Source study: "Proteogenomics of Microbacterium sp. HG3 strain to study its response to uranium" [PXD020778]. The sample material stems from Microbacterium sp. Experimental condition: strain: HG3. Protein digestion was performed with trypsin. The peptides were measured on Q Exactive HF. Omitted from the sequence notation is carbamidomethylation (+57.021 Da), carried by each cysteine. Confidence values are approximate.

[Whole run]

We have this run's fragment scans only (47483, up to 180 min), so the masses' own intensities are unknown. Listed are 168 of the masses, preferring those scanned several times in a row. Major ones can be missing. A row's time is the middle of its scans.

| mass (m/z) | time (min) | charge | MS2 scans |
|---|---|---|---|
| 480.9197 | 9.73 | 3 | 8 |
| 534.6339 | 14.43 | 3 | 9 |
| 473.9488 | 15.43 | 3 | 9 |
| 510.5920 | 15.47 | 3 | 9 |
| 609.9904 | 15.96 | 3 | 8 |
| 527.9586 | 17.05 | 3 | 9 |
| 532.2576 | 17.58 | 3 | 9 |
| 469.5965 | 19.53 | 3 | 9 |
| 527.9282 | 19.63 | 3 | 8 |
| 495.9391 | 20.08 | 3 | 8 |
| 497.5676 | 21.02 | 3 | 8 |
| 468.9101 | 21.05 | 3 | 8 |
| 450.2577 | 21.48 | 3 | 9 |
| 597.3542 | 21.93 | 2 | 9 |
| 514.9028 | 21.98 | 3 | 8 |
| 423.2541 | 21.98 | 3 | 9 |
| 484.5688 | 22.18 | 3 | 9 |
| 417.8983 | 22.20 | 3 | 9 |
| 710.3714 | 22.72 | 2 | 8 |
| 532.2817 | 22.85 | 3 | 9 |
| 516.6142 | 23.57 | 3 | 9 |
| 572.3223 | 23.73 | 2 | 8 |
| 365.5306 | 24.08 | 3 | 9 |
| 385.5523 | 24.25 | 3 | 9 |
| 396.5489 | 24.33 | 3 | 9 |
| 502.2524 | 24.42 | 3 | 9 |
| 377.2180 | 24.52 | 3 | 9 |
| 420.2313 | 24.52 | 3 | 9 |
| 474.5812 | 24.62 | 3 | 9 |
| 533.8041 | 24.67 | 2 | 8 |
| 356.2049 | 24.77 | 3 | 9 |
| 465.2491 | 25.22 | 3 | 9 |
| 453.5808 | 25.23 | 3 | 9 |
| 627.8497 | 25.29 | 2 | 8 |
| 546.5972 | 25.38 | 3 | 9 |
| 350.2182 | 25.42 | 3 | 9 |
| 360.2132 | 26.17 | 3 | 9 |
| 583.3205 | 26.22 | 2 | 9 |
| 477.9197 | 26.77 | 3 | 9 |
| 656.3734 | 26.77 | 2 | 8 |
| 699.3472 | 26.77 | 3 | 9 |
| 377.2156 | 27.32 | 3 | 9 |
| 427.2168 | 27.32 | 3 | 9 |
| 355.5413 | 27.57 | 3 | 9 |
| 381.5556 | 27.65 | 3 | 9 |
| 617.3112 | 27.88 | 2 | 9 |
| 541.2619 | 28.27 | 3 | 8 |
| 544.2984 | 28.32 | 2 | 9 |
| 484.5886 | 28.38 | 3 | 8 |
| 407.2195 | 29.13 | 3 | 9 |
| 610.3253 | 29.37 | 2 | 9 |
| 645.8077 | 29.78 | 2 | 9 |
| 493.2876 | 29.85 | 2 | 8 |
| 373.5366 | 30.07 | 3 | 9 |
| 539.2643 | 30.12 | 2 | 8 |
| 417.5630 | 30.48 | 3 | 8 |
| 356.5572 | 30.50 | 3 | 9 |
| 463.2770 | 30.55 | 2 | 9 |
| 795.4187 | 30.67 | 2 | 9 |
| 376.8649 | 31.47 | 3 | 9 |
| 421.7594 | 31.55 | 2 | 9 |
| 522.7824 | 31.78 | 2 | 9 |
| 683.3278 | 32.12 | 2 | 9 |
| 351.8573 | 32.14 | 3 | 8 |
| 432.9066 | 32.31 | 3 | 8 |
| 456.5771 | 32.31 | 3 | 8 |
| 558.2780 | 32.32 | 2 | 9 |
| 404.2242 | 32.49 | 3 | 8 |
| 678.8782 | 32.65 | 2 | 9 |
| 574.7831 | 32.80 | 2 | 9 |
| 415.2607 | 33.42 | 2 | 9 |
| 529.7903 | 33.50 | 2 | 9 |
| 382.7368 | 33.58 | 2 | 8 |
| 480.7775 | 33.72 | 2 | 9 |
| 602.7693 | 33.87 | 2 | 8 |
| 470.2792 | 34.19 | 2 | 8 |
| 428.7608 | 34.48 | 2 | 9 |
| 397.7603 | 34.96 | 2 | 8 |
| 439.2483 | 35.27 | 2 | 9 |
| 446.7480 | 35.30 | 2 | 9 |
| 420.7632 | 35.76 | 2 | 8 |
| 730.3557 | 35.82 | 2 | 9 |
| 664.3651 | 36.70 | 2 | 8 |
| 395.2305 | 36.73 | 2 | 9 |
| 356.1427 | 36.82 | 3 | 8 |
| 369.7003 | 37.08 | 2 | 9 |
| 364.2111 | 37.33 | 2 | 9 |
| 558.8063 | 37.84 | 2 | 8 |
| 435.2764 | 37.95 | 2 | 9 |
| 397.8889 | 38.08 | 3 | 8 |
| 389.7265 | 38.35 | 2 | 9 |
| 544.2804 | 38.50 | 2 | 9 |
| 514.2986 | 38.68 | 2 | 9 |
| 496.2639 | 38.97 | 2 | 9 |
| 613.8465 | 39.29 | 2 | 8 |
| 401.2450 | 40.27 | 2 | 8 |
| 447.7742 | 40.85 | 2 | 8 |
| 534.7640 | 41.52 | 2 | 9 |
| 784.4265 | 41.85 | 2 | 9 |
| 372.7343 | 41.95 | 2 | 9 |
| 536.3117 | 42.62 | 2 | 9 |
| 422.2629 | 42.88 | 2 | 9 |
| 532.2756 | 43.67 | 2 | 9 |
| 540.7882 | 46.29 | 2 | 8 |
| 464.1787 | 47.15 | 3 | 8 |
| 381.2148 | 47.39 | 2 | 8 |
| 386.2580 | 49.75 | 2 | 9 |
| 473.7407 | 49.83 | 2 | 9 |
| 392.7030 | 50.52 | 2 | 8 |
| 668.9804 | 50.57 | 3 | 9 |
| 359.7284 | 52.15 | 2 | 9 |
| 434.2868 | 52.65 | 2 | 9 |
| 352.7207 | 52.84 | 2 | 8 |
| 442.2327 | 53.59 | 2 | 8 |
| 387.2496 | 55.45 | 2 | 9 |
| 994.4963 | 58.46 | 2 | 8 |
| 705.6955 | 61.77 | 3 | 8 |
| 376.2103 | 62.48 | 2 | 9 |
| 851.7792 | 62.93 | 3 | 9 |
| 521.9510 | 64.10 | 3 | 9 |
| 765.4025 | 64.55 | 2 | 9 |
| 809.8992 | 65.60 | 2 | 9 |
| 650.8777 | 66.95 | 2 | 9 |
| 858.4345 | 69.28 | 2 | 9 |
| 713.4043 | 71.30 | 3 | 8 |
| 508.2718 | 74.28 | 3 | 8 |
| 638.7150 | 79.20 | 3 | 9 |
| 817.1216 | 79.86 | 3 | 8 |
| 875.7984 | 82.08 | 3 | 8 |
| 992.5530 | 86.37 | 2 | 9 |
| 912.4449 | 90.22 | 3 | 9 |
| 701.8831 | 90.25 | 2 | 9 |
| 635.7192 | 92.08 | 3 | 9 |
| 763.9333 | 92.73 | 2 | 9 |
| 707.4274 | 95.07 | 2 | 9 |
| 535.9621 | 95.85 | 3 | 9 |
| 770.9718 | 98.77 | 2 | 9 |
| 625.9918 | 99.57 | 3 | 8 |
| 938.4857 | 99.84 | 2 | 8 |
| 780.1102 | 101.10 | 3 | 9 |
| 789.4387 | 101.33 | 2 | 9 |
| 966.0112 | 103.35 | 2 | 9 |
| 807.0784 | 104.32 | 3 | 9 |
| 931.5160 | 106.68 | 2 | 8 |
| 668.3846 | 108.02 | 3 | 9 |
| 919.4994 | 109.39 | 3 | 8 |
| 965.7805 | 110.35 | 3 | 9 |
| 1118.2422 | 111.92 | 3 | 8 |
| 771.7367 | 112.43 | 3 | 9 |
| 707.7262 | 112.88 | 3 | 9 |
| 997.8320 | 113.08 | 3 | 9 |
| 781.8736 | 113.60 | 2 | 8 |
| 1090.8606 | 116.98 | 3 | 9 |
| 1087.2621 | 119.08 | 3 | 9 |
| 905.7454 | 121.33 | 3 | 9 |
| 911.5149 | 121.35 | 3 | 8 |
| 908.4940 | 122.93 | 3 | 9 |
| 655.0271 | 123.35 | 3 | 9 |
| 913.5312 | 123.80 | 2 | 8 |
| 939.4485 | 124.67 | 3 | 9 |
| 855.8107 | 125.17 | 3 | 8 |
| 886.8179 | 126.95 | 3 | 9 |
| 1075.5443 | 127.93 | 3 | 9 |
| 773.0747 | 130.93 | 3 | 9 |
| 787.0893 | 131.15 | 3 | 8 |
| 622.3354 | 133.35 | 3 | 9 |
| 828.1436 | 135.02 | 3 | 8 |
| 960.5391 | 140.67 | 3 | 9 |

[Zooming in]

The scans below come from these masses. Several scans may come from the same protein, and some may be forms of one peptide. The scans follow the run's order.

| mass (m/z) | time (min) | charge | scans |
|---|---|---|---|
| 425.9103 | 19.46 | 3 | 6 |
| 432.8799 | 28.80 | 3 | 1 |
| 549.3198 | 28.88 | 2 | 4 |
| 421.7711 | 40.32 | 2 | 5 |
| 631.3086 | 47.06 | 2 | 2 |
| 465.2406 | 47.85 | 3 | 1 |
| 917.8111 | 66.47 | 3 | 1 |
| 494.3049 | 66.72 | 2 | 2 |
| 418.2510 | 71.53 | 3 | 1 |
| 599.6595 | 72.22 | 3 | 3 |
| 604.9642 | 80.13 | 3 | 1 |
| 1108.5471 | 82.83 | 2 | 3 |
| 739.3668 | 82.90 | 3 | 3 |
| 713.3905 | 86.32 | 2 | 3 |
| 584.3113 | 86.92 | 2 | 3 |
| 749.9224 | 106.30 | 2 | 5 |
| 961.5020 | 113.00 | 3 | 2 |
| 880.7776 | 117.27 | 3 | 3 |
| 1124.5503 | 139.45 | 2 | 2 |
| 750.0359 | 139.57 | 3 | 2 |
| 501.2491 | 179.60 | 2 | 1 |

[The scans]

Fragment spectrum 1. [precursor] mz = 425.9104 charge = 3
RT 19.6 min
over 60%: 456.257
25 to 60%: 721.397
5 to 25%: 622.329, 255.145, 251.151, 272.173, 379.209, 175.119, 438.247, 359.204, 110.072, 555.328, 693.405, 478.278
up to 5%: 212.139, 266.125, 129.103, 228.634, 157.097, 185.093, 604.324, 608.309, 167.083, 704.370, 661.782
Annotated peaks: {"110.07": "immonium H", "129.10": "GV-CO internal", "157.10": "GV internal", "167.08": "PS-H2O internal", "175.12": "y1", "185.09": "PS internal", "228.63": "y4(2+)", "251.15": "b2", "255.15": "y2-NH3", "266.13": "HQ internal", "272.17": "y2", "359.20": "y3", "379.21": "b3", "438.25": "y4-H2O", "456.26": "y4", "478.28": "b4", "555.33": "y5", "604.32": "b6-H2O", "622.33": "b6", "693.41": "y7-H2O", "704.37": "b7-NH3", "721.40": "b7"}
Ranked matches:
- LHQVSGVVPSPR (very high)

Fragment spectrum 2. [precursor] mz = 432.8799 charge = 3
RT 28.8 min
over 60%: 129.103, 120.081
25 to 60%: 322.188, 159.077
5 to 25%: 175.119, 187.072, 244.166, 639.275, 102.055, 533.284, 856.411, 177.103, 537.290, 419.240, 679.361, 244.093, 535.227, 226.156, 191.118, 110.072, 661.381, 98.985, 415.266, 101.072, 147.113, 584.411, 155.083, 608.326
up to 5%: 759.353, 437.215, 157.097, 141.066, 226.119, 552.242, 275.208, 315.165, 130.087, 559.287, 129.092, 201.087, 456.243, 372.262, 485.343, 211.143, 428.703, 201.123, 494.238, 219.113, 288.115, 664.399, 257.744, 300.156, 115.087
Annotated peaks: {"102.06": "immonium E", "120.08": "immonium F", "175.12": "y1", "219.11": "y3(2+)", "300.16": "AEV internal", "322.19": "y2", "437.22": "y3", "552.24": "y4", "559.29": "b5", "639.28": "y5"}
Ranked matches:
- MKAEVVSDDFR (very high)
Probably mixed in: DAGVVPGAHGDFR (3+, m/z 433.21): b2 187.07, b3 244.09, y4 494.24, y7 759.35, y8 856.41

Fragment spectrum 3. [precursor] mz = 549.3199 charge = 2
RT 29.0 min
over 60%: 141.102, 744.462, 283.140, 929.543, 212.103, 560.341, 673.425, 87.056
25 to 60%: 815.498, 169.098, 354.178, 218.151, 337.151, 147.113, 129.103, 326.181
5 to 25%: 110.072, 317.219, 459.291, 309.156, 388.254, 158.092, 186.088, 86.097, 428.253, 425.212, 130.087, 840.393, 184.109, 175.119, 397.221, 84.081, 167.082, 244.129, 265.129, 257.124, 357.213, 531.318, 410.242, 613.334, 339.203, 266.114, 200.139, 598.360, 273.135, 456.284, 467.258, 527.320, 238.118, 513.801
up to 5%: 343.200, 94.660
Annotated peaks: {"84.08": "immonium K-NH3", "86.10": "immonium L/I", "87.06": "immonium N", "129.10": "y1-H2O", "130.09": "y1-NH3", "141.10": "a2", "147.11": "y1", "158.09": "NA-CO internal", "169.10": "b2", "184.11": "PN-CO internal", "186.09": "NA internal", "200.14": "y2-H2O", "212.10": "PN internal", "218.15": "y2", "244.13": "TAA internal", "257.12": "NAA internal", "265.13": "b3-H2O", "266.11": "b3-NH3", "283.14": "b3", "317.22": "y3", "326.18": "a4", "337.15": "b4-NH3", "343.20": "TAAV internal", "354.18": "b4", "357.21": "AALT internal", "388.25": "y4", "397.22": "a5", "425.21": "b5", "459.29": "y5", "513.80": "y11(2+)", "560.34": "y6", "673.43": "y7", "744.46": "y8", "815.50": "y9", "929.54": "y10"}
Ranked matches:
- APNAALTAAVAK (very high)

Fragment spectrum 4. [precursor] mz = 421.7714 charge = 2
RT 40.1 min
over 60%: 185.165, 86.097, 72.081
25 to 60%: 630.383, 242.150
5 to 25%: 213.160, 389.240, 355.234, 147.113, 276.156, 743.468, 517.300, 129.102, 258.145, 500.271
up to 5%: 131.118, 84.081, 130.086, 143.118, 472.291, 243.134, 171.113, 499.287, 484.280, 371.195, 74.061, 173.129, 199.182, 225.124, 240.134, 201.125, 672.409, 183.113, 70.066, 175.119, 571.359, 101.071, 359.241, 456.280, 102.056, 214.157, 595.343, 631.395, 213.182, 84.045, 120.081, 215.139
Annotated peaks: {"72.08": "immonium V", "84.05": "immonium E-H2O", "84.08": "immonium K-NH3", "86.10": "immonium L/I", "101.07": "immonium Q", "102.06": "immonium E", "129.10": "y1-H2O", "130.09": "y1-NH3", "147.11": "y1", "185.17": "a2", "213.16": "b2", "214.16": "LQ-CO internal", "215.14": "LE-CO internal", "225.12": "LE-H2O internal", "242.15": "LQ internal", "243.13": "LE internal", "258.15": "y2-H2O", "276.16": "y2", "355.23": "ILQ internal", "371.20": "QLE internal", "389.24": "y3", "484.28": "LQLE internal", "499.29": "y4-H2O", "500.27": "y4-NH3", "517.30": "y4", "630.38": "y5", "743.47": "y6"}
Ranked matches:
- VILQLEK (very high)

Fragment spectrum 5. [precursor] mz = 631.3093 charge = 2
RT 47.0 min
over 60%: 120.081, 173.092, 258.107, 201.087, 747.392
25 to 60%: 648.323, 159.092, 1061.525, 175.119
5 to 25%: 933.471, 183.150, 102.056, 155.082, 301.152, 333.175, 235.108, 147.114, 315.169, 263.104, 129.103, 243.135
Annotated peaks: {"102.06": "immonium E", "129.10": "y1-H2O", "147.11": "y1", "159.09": "immonium W", "173.09": "a2", "201.09": "b2", "258.11": "b3", "315.17": "y3-H2O", "333.18": "y3", "648.32": "y6", "747.39": "y7", "933.47": "y8", "1061.53": "y10"}
Ranked matches:
- AEGAWVTDVEGK (very high)

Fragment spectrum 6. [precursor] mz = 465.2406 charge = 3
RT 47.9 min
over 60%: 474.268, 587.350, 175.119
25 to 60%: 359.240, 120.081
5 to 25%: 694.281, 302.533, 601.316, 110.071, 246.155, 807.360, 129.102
Annotated peaks: {"110.07": "immonium H", "175.12": "y1", "246.16": "y2", "359.24": "y3", "474.27": "y4", "587.35": "y5", "694.28": "b7", "807.36": "b8"}
Ranked matches:
- ETHGPDGIIDLAR (very high)

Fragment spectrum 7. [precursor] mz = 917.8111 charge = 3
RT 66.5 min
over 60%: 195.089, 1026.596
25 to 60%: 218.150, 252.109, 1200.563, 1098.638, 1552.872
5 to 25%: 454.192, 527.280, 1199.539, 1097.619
Annotated peaks: {"195.09": "b2", "218.15": "y2", "252.11": "b3", "454.19": "b5", "527.28": "PETKA internal", "1026.60": "y11", "1097.62": "y12", "1199.54": "b12", "1552.87": "y16"}
Ranked matches:
- GHGAMIAAEFVDPETKAPNAALTAAVAK (high)

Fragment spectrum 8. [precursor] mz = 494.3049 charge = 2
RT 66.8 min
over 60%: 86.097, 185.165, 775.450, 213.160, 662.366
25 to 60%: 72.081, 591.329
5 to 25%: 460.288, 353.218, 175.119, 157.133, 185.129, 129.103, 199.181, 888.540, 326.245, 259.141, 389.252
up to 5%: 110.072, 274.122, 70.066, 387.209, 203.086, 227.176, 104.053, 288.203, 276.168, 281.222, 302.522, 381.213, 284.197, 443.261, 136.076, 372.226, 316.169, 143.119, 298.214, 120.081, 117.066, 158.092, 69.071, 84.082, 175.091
Annotated peaks: {"72.08": "immonium V", "86.10": "immonium L/I", "104.05": "immonium M", "157.13": "IA-CO internal", "158.09": "y1-NH3", "175.09": "AM-CO internal", "175.12": "y1", "185.13": "IA internal", "185.17": "a2", "199.18": "LI-CO internal", "203.09": "AM internal", "213.16": "b2", "227.18": "LI internal", "259.14": "y2-NH3", "274.12": "AMA internal", "276.17": "y2", "298.21": "LIA internal", "316.17": "IAM internal", "326.25": "b3", "372.23": "y3-NH3", "387.21": "IAMA internal", "389.25": "y3", "443.26": "y4-NH3", "460.29": "y4", "591.33": "y5", "662.37": "y6", "775.45": "y7", "888.54": "y8"}
Ranked matches:
- VLIAMALTR (very high)

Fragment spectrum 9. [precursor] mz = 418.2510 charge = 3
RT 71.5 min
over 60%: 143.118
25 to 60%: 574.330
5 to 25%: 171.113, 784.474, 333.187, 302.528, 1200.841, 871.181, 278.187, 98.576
Annotated peaks: {"143.12": "a2", "171.11": "b2", "333.19": "y3", "574.33": "y6", "784.47": "y8"}
Ranked matches:
- GIAGGLPLAAVTGR (high)

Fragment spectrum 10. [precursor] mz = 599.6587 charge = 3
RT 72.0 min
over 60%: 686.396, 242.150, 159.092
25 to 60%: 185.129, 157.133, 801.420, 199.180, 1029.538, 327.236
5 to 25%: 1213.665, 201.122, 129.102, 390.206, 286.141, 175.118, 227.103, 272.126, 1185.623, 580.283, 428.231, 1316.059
Annotated peaks: {"157.13": "a2", "159.09": "immonium W", "175.12": "y1", "185.13": "b2", "242.15": "b3", "272.13": "GVD internal", "390.21": "y4", "428.23": "AGLW internal", "686.40": "y7", "801.42": "y8", "1029.54": "y10", "1185.62": "y12"}
Ranked matches:
- IAGLWAGVDIDPAKGTGR (high)

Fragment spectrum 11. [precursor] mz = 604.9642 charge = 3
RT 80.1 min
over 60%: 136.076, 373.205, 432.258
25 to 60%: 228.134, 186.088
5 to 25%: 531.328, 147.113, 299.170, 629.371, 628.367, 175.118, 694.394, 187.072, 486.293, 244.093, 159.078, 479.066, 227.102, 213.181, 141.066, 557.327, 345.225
Annotated peaks: {"136.08": "immonium Y", "141.07": "SA-H2O internal", "159.08": "SA internal", "175.12": "y1", "186.09": "b2", "187.07": "GE internal", "244.09": "DQ internal", "299.17": "b3", "345.23": "y3", "432.26": "y4", "531.33": "y5", "694.39": "y6"}
Ranked matches:
- ANILDQYGEDYVSAVR (high)
Probably mixed in: GAVADASLDAAELAALPEK (3+, m/z 604.65): y1 147.11, b3 228.13, y4 486.29, y5 557.33, y6 628.37

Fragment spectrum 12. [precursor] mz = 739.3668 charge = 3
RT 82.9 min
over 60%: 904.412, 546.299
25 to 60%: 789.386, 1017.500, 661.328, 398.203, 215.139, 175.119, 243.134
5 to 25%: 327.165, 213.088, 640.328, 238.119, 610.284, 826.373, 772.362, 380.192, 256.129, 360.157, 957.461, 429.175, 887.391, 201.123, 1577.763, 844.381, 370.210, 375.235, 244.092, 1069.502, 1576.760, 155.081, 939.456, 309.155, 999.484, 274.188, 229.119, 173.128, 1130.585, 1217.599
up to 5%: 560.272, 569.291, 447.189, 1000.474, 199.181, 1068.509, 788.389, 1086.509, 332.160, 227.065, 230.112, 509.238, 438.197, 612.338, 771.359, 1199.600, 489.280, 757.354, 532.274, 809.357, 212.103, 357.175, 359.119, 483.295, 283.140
Annotated peaks: {"155.08": "PG internal", "173.13": "SL-CO internal", "175.12": "y1", "201.12": "SL internal", "212.10": "GTA-H2O internal", "213.09": "PD internal", "215.14": "a2", "229.12": "LD internal", "230.11": "GTA internal", "238.12": "PGT-H2O internal", "243.13": "b2", "244.09": "DQ internal", "256.13": "PGT internal", "274.19": "y2", "327.17": "PGTA internal", "357.18": "LDQ internal", "359.12": "DQD internal", "360.16": "PDF internal", "375.24": "y3", "398.20": "PGTAA internal", "447.19": "PDFS internal", "489.28": "y4", "546.30": "y5", "560.27": "PDFSL internal", "569.29": "b6", "612.34": "a7", "640.33": "b7", "661.33": "y6", "772.36": "y7-NH3", "789.39": "y7", "887.39": "y8-NH3", "904.41": "y8", "999.48": "b10", "1000.47": "y9-NH3", "1017.50": "y9", "1068.51": "b11-H2O", "1086.51": "b11", "1130.59": "y10", "1199.60": "b12", "1217.60": "y11", "1576.76": "y14", "1577.76": "y14 M+1"}
Ranked matches:
- LEPGTAAPDFSLLDQDGNTVR (very high)

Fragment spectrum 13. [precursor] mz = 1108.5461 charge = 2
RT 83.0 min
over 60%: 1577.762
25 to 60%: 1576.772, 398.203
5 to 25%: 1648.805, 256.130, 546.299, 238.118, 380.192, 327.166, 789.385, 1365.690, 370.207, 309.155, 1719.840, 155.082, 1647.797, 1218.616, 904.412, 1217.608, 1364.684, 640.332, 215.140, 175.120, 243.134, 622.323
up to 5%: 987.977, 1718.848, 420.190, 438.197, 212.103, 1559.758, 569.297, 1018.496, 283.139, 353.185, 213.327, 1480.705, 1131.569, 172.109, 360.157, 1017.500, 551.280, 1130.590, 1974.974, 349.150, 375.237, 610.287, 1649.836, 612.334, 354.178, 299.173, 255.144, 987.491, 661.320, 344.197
Same neutral mass as scan 12, at another charge and at about the same time. Recurring here: scan 12's y5, y6, y7, y8, y9, y10, y11 and y14.
Annotated peaks: {"175.12": "y1", "215.14": "a2", "238.12": "PGT-H2O internal", "243.13": "b2", "256.13": "PGT internal", "327.17": "PGTA internal", "360.16": "PDF internal", "375.24": "y3", "398.20": "PGTAA internal", "546.30": "y5", "551.28": "b6-H2O", "569.30": "b6", "612.33": "a7", "622.32": "b7-H2O", "640.33": "b7", "661.32": "y6", "789.39": "y7", "904.41": "y8", "987.49": "y19(2+)", "1017.50": "y9", "1018.50": "y9 M+1", "1130.59": "y10", "1217.61": "y11", "1218.62": "y11 M+1", "1364.68": "y12", "1559.76": "y14-NH3", "1576.77": "y14", "1647.80": "y15", "1718.85": "y16"}
Ranked matches:
- LEPGTAAPDFSLLDQDGNTVR (very high)

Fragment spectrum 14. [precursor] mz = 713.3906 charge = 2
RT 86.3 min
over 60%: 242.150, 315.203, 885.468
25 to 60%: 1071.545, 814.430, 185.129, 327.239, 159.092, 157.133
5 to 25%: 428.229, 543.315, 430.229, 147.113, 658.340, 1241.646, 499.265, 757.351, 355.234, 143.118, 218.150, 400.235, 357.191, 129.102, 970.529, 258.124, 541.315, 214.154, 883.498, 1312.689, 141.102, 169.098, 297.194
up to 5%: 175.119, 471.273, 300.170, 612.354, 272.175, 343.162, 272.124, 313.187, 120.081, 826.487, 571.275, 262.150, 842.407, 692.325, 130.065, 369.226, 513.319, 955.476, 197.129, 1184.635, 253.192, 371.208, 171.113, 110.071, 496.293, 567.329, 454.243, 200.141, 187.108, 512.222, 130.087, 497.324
Relative to scan 10, the neutral mass is about 371.19 Da lighter. Shared peaks include that scan's b2 and b3. Moved by the same mass: that scan's y7 to 315.20 (y3 here), y8 to 430.23 (y4 here), y10 to 658.34 (y6 here), y12 to 814.43 (y8 here).
Annotated peaks: {"129.10": "y1-H2O", "130.09": "y1-NH3", "141.10": "PA-CO internal", "143.12": "GL-CO internal", "147.11": "y1", "157.13": "a2", "159.09": "immonium W", "169.10": "PA internal", "171.11": "GL internal", "185.13": "b2", "200.14": "y2-H2O", "214.15": "a3", "218.15": "y2", "242.15": "b3", "258.12": "WA internal", "272.12": "GVD internal", "272.18": "LW-CO internal", "297.19": "y3-H2O", "300.17": "LW internal", "315.20": "y3", "327.24": "a4", "343.16": "AGVD internal", "355.23": "b4", "357.19": "GLW internal", "371.21": "LWA internal", "428.23": "AGLW internal", "430.23": "y4", "513.32": "a5", "541.32": "b5", "543.32": "y5", "612.35": "b6", "658.34": "y6", "814.43": "y8", "885.47": "y9", "1071.55": "y10", "1184.64": "y11", "1241.65": "y12", "1312.69": "y13"}
Ranked matches:
- IAGLWAGVDIDPAK (very high)

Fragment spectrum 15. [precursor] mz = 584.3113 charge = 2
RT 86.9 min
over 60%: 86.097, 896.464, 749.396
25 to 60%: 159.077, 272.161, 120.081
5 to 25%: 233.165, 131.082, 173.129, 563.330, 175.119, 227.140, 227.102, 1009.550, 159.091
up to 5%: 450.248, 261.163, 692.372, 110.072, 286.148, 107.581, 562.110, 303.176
Annotated peaks: {"86.10": "immonium L/I", "120.08": "immonium F", "131.08": "a2", "159.08": "b2", "175.12": "y1", "272.16": "b3", "286.15": "y2-NH3", "303.18": "y2", "450.25": "y3", "563.33": "y4", "692.37": "y5", "749.40": "y6", "896.46": "y7", "1009.55": "y8"}
Ranked matches:
- SALFGELFQR (very high)

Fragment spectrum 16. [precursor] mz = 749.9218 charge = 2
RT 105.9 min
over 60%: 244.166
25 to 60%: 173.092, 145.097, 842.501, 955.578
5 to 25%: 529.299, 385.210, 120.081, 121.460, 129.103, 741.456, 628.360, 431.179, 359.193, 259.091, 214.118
Annotated peaks: {"129.10": "y1-H2O", "145.10": "a2", "173.09": "b2", "244.17": "y2", "259.09": "EE internal", "359.19": "y3", "385.21": "VGLD internal", "431.18": "b4", "529.30": "y5", "741.46": "y7", "842.50": "y8", "955.58": "y9"}
Ranked matches:
- TAEELLTLVGLDPK (very high)

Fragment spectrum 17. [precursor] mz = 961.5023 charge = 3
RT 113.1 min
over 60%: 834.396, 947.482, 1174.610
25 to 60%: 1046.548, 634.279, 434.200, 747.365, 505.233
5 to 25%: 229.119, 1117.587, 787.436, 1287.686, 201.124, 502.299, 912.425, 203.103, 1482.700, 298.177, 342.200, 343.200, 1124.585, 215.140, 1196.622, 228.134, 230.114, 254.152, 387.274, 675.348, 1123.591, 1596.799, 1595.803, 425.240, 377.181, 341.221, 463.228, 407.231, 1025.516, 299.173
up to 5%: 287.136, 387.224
Annotated peaks: {"201.12": "a2", "215.14": "LT internal", "228.13": "GAV internal", "229.12": "b2", "230.11": "TQ internal", "287.14": "TQG internal", "299.17": "QGL internal", "341.22": "GLLG internal", "342.20": "b3", "343.20": "LTQ internal", "377.18": "y3", "425.24": "b4-H2O", "434.20": "y4", "463.23": "PVHE internal", "505.23": "y5", "634.28": "y6", "747.37": "y7", "834.40": "y8", "947.48": "y9", "1046.55": "y10", "1117.59": "y11", "1174.61": "y12", "1287.69": "y13", "1482.70": "b13", "1595.80": "b14", "1596.80": "b14 M+1"}
Ranked matches:
- EVLTQPVHEYTQGLLGAVLSIEAGSDR (very high)

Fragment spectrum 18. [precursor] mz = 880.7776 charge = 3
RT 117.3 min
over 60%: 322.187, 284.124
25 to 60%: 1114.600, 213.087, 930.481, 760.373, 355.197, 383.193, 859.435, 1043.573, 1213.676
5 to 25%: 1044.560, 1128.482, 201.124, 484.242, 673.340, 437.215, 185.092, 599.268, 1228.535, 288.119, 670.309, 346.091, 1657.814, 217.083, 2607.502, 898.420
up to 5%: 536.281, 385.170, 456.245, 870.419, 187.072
Annotated peaks: {"185.09": "PD-CO internal", "187.07": "DA internal", "201.12": "b2", "213.09": "PD internal", "217.08": "TD internal", "284.12": "PDA internal", "288.12": "TDA internal", "322.19": "y2", "346.09": "DDD internal", "383.19": "PDAV internal", "385.17": "TPDA internal", "437.22": "y3", "456.25": "a5", "484.24": "b5", "536.28": "y4", "599.27": "PDAVTD internal", "673.34": "y5", "760.37": "y6", "859.44": "y7", "870.42": "b9", "930.48": "y8", "1043.57": "y9", "1114.60": "y10", "1213.68": "y11", "1657.81": "y15"}
Ranked matches:
- VTPDAVTDALDDDVVALAVSHVDFR (very high)

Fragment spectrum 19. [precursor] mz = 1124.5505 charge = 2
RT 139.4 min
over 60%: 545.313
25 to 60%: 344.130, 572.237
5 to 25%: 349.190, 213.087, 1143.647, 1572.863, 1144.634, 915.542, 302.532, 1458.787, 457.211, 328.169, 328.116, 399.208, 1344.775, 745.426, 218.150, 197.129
Annotated peaks: {"197.13": "PV internal", "213.09": "DP internal", "218.15": "y2", "328.12": "DPD internal", "328.17": "PVM internal", "344.13": "PDM internal", "349.19": "y3", "399.21": "PVMA internal", "457.21": "PDMI internal", "545.31": "y5", "572.24": "PDMID internal", "745.43": "y7", "915.54": "y9", "1143.65": "y11", "1458.79": "y14"}
Ranked matches:
- MSDPDMIDSIIDAVSIPVMAK (high)

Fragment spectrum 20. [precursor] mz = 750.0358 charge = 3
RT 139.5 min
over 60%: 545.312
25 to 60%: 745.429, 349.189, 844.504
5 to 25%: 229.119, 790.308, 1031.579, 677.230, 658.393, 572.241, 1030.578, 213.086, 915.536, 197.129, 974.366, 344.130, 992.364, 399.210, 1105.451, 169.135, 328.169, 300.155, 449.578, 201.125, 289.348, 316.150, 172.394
The same neutral mass as scan 19, at another charge and at about the same time. The peaks in common include that scan's y3, y5, y7 and y9.
Annotated peaks: {"169.14": "PV-CO internal", "197.13": "PV internal", "201.13": "y2-NH3", "213.09": "DP internal", "229.12": "ID internal", "300.16": "IDA internal", "316.15": "IDS internal", "328.17": "PVM internal", "344.13": "PDM internal", "349.19": "y3", "545.31": "y5", "572.24": "PDMID internal", "658.39": "y6", "677.23": "b6", "745.43": "y7", "790.31": "b7", "844.50": "y8", "915.54": "y9", "974.37": "b9-H2O", "992.36": "b9", "1030.58": "y10", "1031.58": "y10 M+1", "1105.45": "b10"}
Ranked matches:
- MSDPDMIDSIIDAVSIPVMAK (very high)

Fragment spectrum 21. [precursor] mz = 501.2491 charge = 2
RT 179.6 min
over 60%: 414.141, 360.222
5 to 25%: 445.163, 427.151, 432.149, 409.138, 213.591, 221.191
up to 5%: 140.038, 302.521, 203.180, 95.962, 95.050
Annotated peaks: no ion series assigned
Ranked matches: not identified

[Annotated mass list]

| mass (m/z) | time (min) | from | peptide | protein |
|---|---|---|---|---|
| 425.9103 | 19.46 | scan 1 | LHQVSGVVPSPR | ABC transporter (A0A4Y4B0V5) |
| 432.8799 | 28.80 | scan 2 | MKAEVVSDDFR | - |
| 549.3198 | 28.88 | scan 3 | APNAALTAAVAK | gabT |
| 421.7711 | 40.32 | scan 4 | VILQLEK | gabT |
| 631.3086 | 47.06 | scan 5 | AEGAWVTDVEGK | rocD |
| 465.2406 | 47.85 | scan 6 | ETHGPDGIIDLAR | - |
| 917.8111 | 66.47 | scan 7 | GHGAMIAAEFVDPETKAPNAALTAAVAK | gabT |
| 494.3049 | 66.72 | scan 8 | VLIAMALTR | ABC transporter (A0A4Y4B0V5) |
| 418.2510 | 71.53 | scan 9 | GIAGGLPLAAVTGR | gabT |
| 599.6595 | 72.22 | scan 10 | IAGLWAGVDIDPAKGTGR | rocD |
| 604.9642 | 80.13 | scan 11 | ANILDQYGEDYVSAVR | ABC transporter (A0A4Y4B0V5) |
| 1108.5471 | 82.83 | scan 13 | LEPGTAAPDFSLLDQDGNTVR | - |
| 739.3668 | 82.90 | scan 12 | LEPGTAAPDFSLLDQDGNTVR | - |
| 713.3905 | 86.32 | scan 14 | IAGLWAGVDIDPAK | rocD |
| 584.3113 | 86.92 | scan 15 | SALFGELFQR | - |
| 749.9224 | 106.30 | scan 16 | TAEELLTLVGLDPK | ABC transporter (A0A4Y4B0V5) |
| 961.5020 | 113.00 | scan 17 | EVLTQPVHEYTQGLLGAVLSIEAGSDR | ABC transporter (A0A4Y4B0V5) |
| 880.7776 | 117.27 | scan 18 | VTPDAVTDALDDDVVALAVSHVDFR | - |
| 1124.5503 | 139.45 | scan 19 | MSDPDMIDSIIDAVSIPVMAK | pdxS |
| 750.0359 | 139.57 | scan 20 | MSDPDMIDSIIDAVSIPVMAK | pdxS |
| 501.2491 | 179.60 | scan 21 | unlabelled | - |

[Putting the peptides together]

- Scans 1, 8, 11, 16 and 17: 5 peptides of ABC transporter (MLI01_02760, A0A4Y4B0V5, Microbacterium maritypicum). These scans cover residues 165-180, 485-498, 516-524 and 594-632 of its 683 residues.
- Scans 3, 4, 7 and 9: 4 peptides of 4-aminobutyrate--2-oxoglutarate transaminase (gabT, A0ACD4B3L7, Microbacterium maritypicum). These scans cover residues 217-223, 299-312 and 380-407 of its 454 residues.
- Scans 5, 10 and 14: 3 peptides of ornithine aminotransferase (rocD, A0AAJ5VAC7, Microbacterium maritypicum). These scans cover residues 30-41 and 337-354 of its 401 residues.